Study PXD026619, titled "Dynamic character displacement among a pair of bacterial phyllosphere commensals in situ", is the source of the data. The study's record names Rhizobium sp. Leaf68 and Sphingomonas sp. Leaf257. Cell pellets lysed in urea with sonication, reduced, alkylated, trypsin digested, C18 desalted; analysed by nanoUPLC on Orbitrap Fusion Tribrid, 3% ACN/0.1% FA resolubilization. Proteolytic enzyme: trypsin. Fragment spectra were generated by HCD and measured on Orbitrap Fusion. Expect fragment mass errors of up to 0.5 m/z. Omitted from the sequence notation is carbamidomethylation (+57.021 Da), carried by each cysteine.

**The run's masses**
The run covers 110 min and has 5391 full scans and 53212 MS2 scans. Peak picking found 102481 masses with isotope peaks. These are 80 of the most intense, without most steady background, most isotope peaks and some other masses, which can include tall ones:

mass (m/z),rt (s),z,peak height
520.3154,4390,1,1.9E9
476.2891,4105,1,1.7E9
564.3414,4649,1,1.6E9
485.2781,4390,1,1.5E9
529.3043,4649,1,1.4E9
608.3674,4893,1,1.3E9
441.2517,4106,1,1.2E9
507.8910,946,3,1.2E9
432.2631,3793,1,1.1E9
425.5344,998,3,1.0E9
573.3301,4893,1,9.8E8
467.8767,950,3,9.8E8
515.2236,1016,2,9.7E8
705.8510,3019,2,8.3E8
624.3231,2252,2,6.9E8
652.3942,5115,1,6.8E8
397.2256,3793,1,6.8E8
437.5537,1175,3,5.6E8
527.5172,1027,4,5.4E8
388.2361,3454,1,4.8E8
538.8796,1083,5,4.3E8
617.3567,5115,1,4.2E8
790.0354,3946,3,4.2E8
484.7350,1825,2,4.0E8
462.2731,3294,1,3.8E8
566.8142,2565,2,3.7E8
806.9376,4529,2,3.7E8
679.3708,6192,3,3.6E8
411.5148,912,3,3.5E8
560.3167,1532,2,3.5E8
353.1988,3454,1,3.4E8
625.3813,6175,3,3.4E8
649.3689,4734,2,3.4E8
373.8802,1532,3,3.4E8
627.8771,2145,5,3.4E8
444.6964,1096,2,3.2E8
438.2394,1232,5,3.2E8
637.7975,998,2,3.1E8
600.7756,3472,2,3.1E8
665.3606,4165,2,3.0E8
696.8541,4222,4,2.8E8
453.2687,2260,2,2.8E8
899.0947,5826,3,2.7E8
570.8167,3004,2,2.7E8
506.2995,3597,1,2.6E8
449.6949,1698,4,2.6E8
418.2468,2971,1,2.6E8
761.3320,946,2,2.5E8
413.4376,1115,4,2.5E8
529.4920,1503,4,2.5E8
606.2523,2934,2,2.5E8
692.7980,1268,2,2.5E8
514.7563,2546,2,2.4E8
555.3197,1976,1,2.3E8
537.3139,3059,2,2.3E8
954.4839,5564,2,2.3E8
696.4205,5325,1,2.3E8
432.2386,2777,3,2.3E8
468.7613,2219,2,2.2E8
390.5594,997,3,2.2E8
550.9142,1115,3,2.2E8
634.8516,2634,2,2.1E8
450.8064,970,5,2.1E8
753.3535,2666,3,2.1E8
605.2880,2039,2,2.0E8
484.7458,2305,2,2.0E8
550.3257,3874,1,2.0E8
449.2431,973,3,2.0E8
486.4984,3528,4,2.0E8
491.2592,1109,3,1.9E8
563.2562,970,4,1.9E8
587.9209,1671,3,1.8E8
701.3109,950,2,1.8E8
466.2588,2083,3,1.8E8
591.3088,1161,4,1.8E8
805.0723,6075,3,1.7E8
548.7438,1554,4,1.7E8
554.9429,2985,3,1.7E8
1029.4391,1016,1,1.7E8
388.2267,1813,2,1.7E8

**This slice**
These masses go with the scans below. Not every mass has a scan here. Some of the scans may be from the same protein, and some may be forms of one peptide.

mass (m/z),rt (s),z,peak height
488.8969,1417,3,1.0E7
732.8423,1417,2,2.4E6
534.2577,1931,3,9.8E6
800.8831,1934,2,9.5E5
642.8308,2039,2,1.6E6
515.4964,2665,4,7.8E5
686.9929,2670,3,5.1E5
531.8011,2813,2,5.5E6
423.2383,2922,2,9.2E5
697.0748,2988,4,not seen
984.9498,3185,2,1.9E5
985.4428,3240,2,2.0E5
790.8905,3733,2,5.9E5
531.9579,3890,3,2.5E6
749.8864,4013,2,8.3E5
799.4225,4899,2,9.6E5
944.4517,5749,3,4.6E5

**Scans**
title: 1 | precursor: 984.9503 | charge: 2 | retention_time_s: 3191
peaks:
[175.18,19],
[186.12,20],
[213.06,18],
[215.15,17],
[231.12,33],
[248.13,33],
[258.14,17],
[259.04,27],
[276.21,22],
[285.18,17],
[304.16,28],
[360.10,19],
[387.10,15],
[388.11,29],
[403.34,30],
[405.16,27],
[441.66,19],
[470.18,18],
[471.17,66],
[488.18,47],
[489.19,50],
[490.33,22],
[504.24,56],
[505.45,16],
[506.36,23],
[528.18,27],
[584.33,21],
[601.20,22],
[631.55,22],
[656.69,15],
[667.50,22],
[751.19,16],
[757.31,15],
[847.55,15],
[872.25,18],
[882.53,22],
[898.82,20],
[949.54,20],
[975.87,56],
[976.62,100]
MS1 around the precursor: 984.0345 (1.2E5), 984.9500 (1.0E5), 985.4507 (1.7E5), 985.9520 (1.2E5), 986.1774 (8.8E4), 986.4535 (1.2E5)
Proposed sequence: QFETIGQGCNGCITVER [strong, 90%]
Source protein: a variant or close relative of M20/M25/M40 family metallo-hydrolase (HKX05_01135, A0A7Y7UT78, Sphingomonas sanguinis)
Ion assignments: [(175.18, "y1"), (248.13, "a2"), (258.14, "b2-H2O"), (259.04, "b2-NH3"), (276.21, "b2"), (304.16, "y2"), (387.10, "b3-H2O"), (388.11, "b3-NH3"), (403.34, "y3"), (405.16, "b3"), (488.18, "b4-H2O"), (489.19, "b4-NH3"), (504.24, "y4"), (506.36, "b4"), (601.20, "b5-H2O"), (847.55, "y15^2"), (975.87, "p-H2O^2")]

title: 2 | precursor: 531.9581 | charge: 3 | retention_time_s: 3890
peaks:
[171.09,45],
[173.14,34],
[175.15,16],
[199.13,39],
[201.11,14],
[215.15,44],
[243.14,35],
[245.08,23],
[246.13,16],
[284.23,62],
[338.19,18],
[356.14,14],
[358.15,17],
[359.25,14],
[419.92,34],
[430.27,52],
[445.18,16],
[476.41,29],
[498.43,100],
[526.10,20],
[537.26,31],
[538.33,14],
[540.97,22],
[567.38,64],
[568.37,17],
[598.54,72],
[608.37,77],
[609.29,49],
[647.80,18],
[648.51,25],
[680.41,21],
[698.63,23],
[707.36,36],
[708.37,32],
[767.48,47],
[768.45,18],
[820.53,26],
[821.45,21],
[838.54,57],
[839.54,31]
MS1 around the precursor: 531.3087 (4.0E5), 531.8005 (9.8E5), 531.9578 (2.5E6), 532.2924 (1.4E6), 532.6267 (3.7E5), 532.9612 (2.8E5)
Proposed sequence: TPTVDEIASIHAIAR [very strong, 99%]
Source protein: Triosephosphate isomerase (tpiA, A0ABU5LNT1, Sphingomonas sanguinis)
Ion assignments: [(171.09, "a2"), (175.15, "y1"), (199.13, "b2"), (284.23, "y5^2"), (359.25, "y3"), (419.92, "y8^2"), (430.27, "y4"), (476.41, "y9^2"), (498.43, "y14^3"), (526.10, "p-H2O^3"), (540.97, "y10^2"), (567.38, "y5"), (568.37, "y5 iso1"), (598.54, "y11^2"), (647.80, "y12^2"), (680.41, "y6"), (698.63, "y13^2"), (767.48, "y7"), (768.45, "y7 iso1"), (820.53, "y8-H2O"), (838.54, "y8"), (839.54, "y8 iso1")]

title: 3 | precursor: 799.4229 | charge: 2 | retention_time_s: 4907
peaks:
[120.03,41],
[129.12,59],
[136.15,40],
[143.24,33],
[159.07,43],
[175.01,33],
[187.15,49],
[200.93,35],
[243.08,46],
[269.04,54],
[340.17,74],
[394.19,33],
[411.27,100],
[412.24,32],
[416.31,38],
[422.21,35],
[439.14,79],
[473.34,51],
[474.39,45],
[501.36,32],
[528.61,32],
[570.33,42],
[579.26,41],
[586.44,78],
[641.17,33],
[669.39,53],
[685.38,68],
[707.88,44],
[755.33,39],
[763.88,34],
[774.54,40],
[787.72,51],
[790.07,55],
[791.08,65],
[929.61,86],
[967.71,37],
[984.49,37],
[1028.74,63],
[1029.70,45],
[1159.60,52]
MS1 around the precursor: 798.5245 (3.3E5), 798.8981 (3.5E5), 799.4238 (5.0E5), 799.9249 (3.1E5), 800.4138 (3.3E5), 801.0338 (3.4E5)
Proposed sequence: APNGVMVEDVLGIQR [very strong, 99%]
Source protein: M20/M25/M40 family metallo-hydrolase (HKX05_01135, A0A7Y7UT78, Sphingomonas sanguinis)
Ion assignments: [(340.17, "b4"), (416.31, "y3"), (422.21, "b5-NH3"), (439.14, "b5"), (473.34, "y4"), (570.33, "b6"), (586.44, "y5"), (669.39, "b7"), (685.38, "y6"), (763.88, "y14^2"), (929.61, "y8"), (1028.74, "y9"), (1029.70, "y9 iso1"), (1159.60, "y10")]

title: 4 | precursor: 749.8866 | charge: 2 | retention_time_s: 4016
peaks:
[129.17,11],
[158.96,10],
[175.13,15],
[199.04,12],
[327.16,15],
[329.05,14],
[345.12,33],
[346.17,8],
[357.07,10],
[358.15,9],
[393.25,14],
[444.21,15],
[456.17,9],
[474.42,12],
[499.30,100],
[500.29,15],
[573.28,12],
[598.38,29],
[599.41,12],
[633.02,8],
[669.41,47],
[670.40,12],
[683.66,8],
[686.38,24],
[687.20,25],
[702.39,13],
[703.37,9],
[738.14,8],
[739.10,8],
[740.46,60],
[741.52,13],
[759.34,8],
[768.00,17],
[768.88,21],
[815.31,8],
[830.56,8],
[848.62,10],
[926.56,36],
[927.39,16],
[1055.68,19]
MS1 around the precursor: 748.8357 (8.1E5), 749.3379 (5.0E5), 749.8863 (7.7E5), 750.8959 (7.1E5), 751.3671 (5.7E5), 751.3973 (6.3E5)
Proposed sequence: DTQVEWAAVPGAVR [strong, 90%]; alternatively DTQVEWAAVPAGVR [very weak, 10%]
Source protein: a variant or close relative of M20/M25/M40 family metallo-hydrolase (HKX05_01135, A0A7Y7UT78, Sphingomonas sanguinis)
Ion assignments under the best match: [(158.96, "imm(W)"), (175.13, "y1"), (199.04, "b2-H2O"), (327.16, "b3-H2O"), (345.12, "b3"), (444.21, "b4"), (499.30, "y5"), (500.29, "y5 iso1"), (573.28, "b5"), (598.38, "y6"), (599.41, "y6 iso1"), (633.02, "y12-H2O^2"), (669.41, "y7"), (670.40, "y7 iso1"), (740.46, "y8"), (741.52, "y8 iso1"), (759.34, "b6"), (926.56, "y9"), (927.39, "y9 iso1"), (1055.68, "y10")]

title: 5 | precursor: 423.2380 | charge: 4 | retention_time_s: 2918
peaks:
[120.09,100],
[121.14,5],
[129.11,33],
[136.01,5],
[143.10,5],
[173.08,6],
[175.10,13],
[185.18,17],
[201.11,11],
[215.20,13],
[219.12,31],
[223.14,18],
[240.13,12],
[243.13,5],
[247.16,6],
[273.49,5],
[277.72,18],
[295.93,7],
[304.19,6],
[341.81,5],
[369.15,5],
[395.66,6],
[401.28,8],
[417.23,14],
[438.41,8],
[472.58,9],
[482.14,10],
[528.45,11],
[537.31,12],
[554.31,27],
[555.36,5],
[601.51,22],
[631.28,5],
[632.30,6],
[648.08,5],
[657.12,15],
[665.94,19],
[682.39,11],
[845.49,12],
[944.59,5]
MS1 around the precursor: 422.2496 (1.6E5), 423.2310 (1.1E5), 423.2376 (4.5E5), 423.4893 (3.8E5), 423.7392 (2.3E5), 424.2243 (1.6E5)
Proposed sequence: FVIEKEVYKHLER [very strong, 99%]
Source protein: Nuclease PIN (NS319_04880, A0A147I2X8, Sphingomonas sanguinis)
Ion assignments: [(120.09, "imm(F)"), (136.01, "imm(Y)"), (175.10, "y1"), (219.12, "a2"), (247.16, "b2"), (277.72, "y4^2"), (304.19, "y2"), (341.81, "y5^2"), (401.28, "y9^3"), (417.23, "y3"), (472.58, "y7^2"), (482.14, "y11^3"), (528.45, "y8-H2O^2"), (537.31, "y8^2 or y4-NH3"), (554.31, "y4"), (555.36, "y4 iso1"), (601.51, "y9^2"), (665.94, "y10^2"), (682.39, "y5"), (845.49, "y6 or b7"), (944.59, "y7")]

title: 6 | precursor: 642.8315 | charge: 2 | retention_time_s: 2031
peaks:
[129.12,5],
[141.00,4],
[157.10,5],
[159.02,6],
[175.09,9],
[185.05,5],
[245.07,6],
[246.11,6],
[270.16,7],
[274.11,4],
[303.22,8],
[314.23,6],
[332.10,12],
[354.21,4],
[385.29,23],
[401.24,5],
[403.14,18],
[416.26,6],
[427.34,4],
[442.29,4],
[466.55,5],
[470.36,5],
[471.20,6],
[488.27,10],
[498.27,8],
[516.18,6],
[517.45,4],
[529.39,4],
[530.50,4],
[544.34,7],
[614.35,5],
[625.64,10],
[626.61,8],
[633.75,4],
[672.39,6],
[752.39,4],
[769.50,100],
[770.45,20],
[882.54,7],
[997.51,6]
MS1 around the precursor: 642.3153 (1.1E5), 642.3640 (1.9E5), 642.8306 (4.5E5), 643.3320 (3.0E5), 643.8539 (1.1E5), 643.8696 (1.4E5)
Proposed sequence: ASEDLPQQLQR [very strong, 99%]
Source protein: M20/M25/M40 family metallo-hydrolase (HKX05_01135, A0A7Y7UT78, Sphingomonas sanguinis)
Ion assignments: [(141.00, "b2-H2O"), (157.10, "y1-H2O"), (159.02, "b2"), (175.09, "y1"), (270.16, "b3-H2O"), (303.22, "y2"), (385.29, "y6^2"), (403.14, "b4"), (416.26, "y3"), (488.27, "a5"), (498.27, "b5-H2O"), (516.18, "b5"), (544.34, "y4"), (672.39, "y5"), (752.39, "y6-NH3"), (769.50, "y6"), (770.45, "y6 iso1"), (882.54, "y7"), (997.51, "y8")]

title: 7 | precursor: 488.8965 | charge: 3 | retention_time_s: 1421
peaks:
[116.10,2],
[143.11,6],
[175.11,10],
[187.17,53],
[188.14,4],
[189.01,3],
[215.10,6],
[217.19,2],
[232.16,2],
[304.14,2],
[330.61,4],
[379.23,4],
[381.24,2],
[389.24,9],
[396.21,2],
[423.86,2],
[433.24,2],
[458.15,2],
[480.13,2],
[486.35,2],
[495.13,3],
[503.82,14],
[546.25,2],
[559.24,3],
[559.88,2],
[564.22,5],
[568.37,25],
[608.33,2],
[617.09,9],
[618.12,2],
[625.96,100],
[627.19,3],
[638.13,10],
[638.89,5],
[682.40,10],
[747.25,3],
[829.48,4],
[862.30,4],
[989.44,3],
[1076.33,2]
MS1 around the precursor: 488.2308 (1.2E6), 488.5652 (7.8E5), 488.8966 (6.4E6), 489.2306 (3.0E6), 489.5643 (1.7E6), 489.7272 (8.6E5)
Proposed sequence: TLDECGERDTLR [very strong, 99%]
Source protein: Nuclease PIN (NS319_04880, A0A147I2X8, Sphingomonas sanguinis)
Ion assignments: [(175.11, "y1"), (187.17, "a2"), (215.10, "b2"), (389.24, "y3"), (423.86, "y7^2"), (486.35, "y4-H2O"), (503.82, "y8^2"), (559.24, "y9-H2O^2"), (568.37, "y9^2"), (617.09, "y10-H2O^2 or y10-NH3^2"), (625.96, "y10^2"), (682.40, "y11^2"), (989.44, "y8-NH3"), (1076.33, "b9")]

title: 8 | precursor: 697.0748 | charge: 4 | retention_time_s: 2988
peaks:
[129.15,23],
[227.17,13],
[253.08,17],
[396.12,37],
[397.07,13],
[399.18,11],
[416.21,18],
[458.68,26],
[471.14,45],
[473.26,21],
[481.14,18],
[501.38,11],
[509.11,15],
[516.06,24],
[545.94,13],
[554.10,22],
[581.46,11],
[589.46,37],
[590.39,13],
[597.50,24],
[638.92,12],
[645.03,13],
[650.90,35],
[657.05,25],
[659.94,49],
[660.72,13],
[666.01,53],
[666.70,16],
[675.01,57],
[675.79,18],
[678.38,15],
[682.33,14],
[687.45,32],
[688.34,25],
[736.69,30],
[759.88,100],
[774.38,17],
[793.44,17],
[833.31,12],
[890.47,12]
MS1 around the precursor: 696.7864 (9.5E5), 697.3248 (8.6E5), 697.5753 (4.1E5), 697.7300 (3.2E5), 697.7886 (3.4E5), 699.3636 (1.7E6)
Proposed sequence: unknown

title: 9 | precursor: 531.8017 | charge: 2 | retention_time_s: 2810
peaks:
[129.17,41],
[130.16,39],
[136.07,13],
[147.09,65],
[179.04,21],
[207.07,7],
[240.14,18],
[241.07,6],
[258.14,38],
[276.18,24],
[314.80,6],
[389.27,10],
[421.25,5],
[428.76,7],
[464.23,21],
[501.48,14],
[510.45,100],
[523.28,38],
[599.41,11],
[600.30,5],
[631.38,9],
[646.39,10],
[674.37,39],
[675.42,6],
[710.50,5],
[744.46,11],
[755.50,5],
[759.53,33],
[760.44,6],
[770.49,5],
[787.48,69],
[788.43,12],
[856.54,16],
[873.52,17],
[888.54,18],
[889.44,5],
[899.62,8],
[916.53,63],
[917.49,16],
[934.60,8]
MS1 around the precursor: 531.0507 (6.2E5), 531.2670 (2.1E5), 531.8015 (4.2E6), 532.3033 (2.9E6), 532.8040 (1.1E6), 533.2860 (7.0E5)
Proposed sequence: EGLFARIEK [weak, 50%]
Source protein: Pyruvate dehydrogenase E1 component (DLJ82_5723, A0A2Z4YPI1, Rhizobium leguminosarum), if the peptide is right
Ion assignments: [(129.17, "y1-H2O"), (147.09, "y1"), (258.14, "y2-H2O"), (276.18, "y2"), (389.27, "y3"), (523.28, "p-H2O^2"), (599.41, "y5-NH3"), (600.30, "y5-NH3 iso1"), (646.39, "a6"), (674.37, "b6"), (675.42, "b6 iso1"), (770.49, "b7-NH3"), (787.48, "b7"), (788.43, "b7 iso1"), (888.54, "a8"), (899.62, "b8-NH3"), (916.53, "b8"), (917.49, "b8 iso1")]

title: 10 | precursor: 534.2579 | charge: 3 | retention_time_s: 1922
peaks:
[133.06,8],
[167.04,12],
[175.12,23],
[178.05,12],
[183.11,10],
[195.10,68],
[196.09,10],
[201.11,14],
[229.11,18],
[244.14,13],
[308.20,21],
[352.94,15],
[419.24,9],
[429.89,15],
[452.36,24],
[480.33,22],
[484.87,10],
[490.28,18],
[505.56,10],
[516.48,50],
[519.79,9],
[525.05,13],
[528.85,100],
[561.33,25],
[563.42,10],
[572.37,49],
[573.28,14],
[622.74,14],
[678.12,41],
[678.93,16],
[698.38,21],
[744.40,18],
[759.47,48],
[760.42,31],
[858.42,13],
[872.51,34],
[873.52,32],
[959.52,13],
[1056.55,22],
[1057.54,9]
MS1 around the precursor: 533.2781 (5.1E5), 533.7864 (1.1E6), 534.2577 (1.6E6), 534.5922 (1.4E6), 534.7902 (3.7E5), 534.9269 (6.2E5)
Proposed sequence: IDQTSPTCHAAMLR [very strong, 99%]
Source protein: Cysteine rich repeat-containing protein (NS258_13975, A0A147J5Y8, Sphingomonas sanguinis)
Ion assignments: [(175.12, "y1"), (201.11, "a2"), (229.11, "b2"), (352.94, "y9^3"), (419.24, "y3"), (429.89, "y7^2"), (452.36, "b8^2"), (480.33, "y8^2"), (490.28, "y4"), (519.79, "y9-H2O^2"), (528.85, "y9^2"), (561.33, "y5"), (563.42, "y10-H2O^2"), (572.37, "y10^2"), (622.74, "y11^2"), (698.38, "y6"), (744.40, "y13^2"), (858.42, "y7"), (959.52, "y8"), (1056.55, "y9"), (1057.54, "y9 iso1")]

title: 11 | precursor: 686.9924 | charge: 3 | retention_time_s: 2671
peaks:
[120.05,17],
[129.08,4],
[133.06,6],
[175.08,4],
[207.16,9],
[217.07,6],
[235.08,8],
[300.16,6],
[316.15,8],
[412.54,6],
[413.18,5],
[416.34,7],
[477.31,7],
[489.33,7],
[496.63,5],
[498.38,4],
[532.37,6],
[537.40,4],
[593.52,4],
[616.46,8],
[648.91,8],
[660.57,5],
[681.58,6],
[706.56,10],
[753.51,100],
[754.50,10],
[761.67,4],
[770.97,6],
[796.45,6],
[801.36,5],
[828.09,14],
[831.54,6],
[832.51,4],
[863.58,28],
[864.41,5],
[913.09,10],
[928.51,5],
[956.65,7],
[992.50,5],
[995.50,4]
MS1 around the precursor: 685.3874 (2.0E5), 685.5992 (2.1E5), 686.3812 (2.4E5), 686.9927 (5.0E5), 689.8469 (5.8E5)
Proposed sequence: FSVANEDWDAQHQDLRK [very strong, 99%]
Source protein: M20/M25/M40 family metallo-hydrolase (HKX05_01135, A0A7Y7UT78, Sphingomonas sanguinis)
Ion assignments: [(120.05, "imm(F)"), (129.08, "y1-H2O"), (207.16, "a2"), (217.07, "b2-H2O"), (235.08, "b2"), (316.15, "b3-H2O"), (416.34, "y3"), (489.33, "y8-H2O^2"), (498.38, "y8^2"), (648.91, "y10^2"), (706.56, "y11^2"), (770.97, "y12^2"), (796.45, "y6"), (828.09, "y13^2"), (863.58, "y14^2"), (913.09, "y15^2"), (956.65, "y16^2"), (995.50, "y8")]

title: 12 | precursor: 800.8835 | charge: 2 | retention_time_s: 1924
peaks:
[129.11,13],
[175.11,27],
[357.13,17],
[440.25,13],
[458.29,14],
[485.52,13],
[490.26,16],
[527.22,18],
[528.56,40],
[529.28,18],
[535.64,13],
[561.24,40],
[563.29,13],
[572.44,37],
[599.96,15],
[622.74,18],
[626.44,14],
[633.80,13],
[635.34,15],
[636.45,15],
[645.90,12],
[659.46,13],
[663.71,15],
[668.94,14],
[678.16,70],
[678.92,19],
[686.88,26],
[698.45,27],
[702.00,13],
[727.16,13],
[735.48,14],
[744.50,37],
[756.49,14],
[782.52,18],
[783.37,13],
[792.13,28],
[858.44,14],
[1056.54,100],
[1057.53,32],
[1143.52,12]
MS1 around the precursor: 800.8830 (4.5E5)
Same neutral mass as scan 10, in a different charge state and at about the same time. Shared peaks include scan 10's y5, y6, y7, y9, y9^2, y10^2, y11^2 and y13^2.
Proposed sequence: IDQTSPTCHAAMLR [very strong, 99%]
Source protein: Cysteine rich repeat-containing protein (NS258_13975, A0A147J5Y8, Sphingomonas sanguinis)
Ion assignments: [(175.11, "y1"), (357.13, "b3"), (440.25, "b4-H2O"), (458.29, "b4"), (490.26, "y4"), (527.22, "b5-H2O"), (528.56, "y9^2"), (561.24, "y5"), (563.29, "y10-H2O^2"), (572.44, "y10^2"), (622.74, "y11^2"), (686.88, "y12^2"), (698.45, "y6"), (735.48, "y13-H2O^2"), (744.50, "y13^2"), (792.13, "p-H2O^2"), (858.44, "y7"), (1056.54, "y9"), (1057.53, "y9 iso1"), (1143.52, "y10")]

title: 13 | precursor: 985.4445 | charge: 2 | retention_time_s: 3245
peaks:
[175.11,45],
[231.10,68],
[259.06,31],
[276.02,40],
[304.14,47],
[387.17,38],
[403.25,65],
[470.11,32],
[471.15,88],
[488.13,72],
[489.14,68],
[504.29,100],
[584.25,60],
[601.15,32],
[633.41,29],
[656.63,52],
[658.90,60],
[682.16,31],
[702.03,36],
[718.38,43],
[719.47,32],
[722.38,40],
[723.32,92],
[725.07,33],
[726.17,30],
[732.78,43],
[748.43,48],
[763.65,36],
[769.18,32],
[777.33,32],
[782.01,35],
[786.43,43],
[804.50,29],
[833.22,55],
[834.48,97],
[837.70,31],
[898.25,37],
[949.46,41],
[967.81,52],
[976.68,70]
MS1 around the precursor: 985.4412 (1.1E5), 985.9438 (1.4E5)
Relative to scan 1, this peptide measures about 0.99 Da heavier. The peaks in common include that scan's b2, y1, y2, y3 and y4.
Proposed sequence: QFETIGQGCN[Deamidated]GCITVER [very strong, 98%]
Source protein: a variant or close relative of M20/M25/M40 family metallo-hydrolase (HKX05_01135, A0A7Y7UT78, Sphingomonas sanguinis)
Ion assignments: [(175.11, "y1"), (276.02, "b2"), (304.14, "y2"), (387.17, "b3-H2O"), (403.25, "y3"), (504.29, "y4"), (777.33, "y6"), (786.43, "b7-H2O"), (804.50, "b7"), (834.48, "y7"), (949.46, "y8"), (976.68, "p-H2O^2")]

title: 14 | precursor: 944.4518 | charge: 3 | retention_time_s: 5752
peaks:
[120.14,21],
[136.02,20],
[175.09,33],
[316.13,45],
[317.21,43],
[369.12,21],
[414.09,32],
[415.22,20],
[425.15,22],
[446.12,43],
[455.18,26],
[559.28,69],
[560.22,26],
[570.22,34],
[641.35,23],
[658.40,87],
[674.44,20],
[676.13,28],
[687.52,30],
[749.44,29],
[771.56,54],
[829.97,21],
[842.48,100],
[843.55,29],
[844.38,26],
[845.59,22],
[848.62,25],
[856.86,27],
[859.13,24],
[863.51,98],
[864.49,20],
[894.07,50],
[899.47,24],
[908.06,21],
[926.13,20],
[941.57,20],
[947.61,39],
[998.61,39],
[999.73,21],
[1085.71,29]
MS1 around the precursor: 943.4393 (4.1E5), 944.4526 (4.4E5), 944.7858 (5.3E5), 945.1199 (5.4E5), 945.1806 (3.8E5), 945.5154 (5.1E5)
Proposed sequence: VTDVMDATSDAPGANDDASGVALVLEAAR [very strong, 99%]
Source protein: M20/M25/M40 family metallo-hydrolase (HKX05_01135, A0A7Y7UT78, Sphingomonas sanguinis)
Ion assignments: [(175.09, "y1"), (316.13, "b3"), (317.21, "y3"), (446.12, "y4"), (559.28, "y5"), (560.22, "y5 iso1"), (641.35, "y6-NH3"), (658.40, "y6"), (771.56, "y7"), (842.48, "y8"), (843.55, "y8 iso1"), (863.51, "y18^2"), (941.57, "y9"), (947.61, "y20-H2O^2"), (998.61, "y10"), (999.73, "y10 iso1"), (1085.71, "y11")]

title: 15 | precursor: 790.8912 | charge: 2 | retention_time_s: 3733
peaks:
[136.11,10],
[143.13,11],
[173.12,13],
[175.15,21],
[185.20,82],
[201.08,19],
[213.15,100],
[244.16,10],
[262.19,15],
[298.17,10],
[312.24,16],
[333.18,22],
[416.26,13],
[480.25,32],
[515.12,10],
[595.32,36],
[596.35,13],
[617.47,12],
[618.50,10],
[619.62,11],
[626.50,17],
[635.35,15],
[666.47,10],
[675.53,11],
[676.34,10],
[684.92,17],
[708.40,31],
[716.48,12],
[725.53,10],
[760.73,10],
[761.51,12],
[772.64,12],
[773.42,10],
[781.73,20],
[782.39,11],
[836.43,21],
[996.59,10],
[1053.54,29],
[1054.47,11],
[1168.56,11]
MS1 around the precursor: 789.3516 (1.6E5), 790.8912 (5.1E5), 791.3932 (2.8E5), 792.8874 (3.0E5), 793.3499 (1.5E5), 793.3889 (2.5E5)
Proposed sequence: IVVTDGCQLDFASR [very strong, 99%]
Source protein: Nucleotidyltransferase family protein (HKX05_15985, A0A7Y7QW25, Sphingomonas sanguinis)
Ion assignments: [(175.15, "y1"), (185.20, "a2"), (213.15, "b2"), (244.16, "y2-H2O"), (262.19, "y2"), (312.24, "b3"), (333.18, "y3"), (480.25, "y4"), (595.32, "y5"), (596.35, "y5 iso1"), (626.50, "y11-H2O^2"), (635.35, "y11^2"), (684.92, "y12^2"), (708.40, "y6"), (725.53, "y13-H2O^2"), (781.73, "p-H2O^2"), (836.43, "y7"), (996.59, "y8"), (1053.54, "y9"), (1054.47, "y9 iso1"), (1168.56, "y10")]

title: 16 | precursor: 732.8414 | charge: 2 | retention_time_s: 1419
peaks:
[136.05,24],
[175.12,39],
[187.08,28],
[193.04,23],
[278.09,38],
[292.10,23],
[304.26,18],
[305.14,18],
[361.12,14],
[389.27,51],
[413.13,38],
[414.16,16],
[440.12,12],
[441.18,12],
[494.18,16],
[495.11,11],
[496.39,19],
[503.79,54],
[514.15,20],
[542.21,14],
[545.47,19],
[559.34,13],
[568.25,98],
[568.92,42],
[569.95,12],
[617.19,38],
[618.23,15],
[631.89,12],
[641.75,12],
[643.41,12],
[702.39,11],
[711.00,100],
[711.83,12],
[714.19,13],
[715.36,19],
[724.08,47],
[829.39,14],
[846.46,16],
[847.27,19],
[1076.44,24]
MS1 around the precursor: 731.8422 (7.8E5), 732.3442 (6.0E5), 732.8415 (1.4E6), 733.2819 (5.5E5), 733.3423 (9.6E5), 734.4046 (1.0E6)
Same neutral mass as scan 7, in a different charge state and at about the same time. Shared peaks include that scan's b9, y1, y3, y8^2 and y9^2.
Proposed sequence: TLDECGERDTLR [strong, 90%]
Source protein: Nuclease PIN (NS319_04880, A0A147I2X8, Sphingomonas sanguinis)
Ion assignments: [(175.12, "y1"), (187.08, "a2"), (389.27, "y3"), (503.79, "y8^2"), (559.34, "y9-H2O^2"), (568.25, "y9^2"), (643.41, "y5-NH3"), (724.08, "p-H2O^2"), (829.39, "y7-NH3"), (846.46, "y7"), (1076.44, "b9")]

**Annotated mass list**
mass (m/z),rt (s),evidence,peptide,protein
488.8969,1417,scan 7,TLDECGERDTLR,Nuclease PIN (A0A147I2X8)
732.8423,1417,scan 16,TLDECGERDTLR,Nuclease PIN (A0A147I2X8)
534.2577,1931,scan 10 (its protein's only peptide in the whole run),IDQTSPTCHAAMLR,Cysteine rich repeat-containing protein (A0A147J5Y8) (rests on one peptide)
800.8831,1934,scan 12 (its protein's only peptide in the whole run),IDQTSPTCHAAMLR,Cysteine rich repeat-containing protein (A0A147J5Y8) (rests on one peptide)
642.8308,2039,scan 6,ASEDLPQQLQR,M20/M25/M40 family metallo-hydrolase (A0A7Y7UT78)
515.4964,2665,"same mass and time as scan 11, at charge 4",FSVANEDWDAQHQDLRK,M20/M25/M40 family metallo-hydrolase (A0A7Y7UT78)
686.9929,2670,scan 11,FSVANEDWDAQHQDLRK,M20/M25/M40 family metallo-hydrolase (A0A7Y7UT78)
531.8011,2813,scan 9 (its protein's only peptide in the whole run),EGLFARIEK (uncertain),"Pyruvate dehydrogenase E1 component (A0A2Z4YPI1), if the peptide is right (rests on one peptide)"
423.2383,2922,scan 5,FVIEKEVYKHLER,Nuclease PIN (A0A147I2X8)
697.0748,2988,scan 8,unknown,-
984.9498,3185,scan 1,QFETIGQGCNGCITVER,a variant or close relative of M20/M25/M40 family metallo-hydrolase (A0A7Y7UT78)
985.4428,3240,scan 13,QFETIGQGCN[Deamidated]GCITVER,a variant or close relative of M20/M25/M40 family metallo-hydrolase (A0A7Y7UT78)
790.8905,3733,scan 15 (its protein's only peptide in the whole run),IVVTDGCQLDFASR,Nucleotidyltransferase family protein (A0A7Y7QW25) (rests on one peptide)
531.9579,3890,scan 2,TPTVDEIASIHAIAR,tpiA
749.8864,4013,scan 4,DTQVEWAAVPGAVR,a variant or close relative of M20/M25/M40 family metallo-hydrolase (A0A7Y7UT78)
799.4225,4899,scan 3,APNGVMVEDVLGIQR,M20/M25/M40 family metallo-hydrolase (A0A7Y7UT78)
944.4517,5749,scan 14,VTDVMDATSDAPGANDDASGVALVLEAAR,M20/M25/M40 family metallo-hydrolase (A0A7Y7UT78)

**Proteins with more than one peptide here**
- Scans 1, 3, 4, 6, 11, 13 and 14: 6 peptides of M20/M25/M40 family metallo-hydrolase (HKX05_01135, A0A7Y7UT78, Sphingomonas sanguinis) or of its close relatives.
- Scans 5, 7 and 16: 2 peptides of Nuclease PIN (NS319_04880, A0A147I2X8, Sphingomonas sanguinis). These scans cover residues 170-194 of its 214 residues.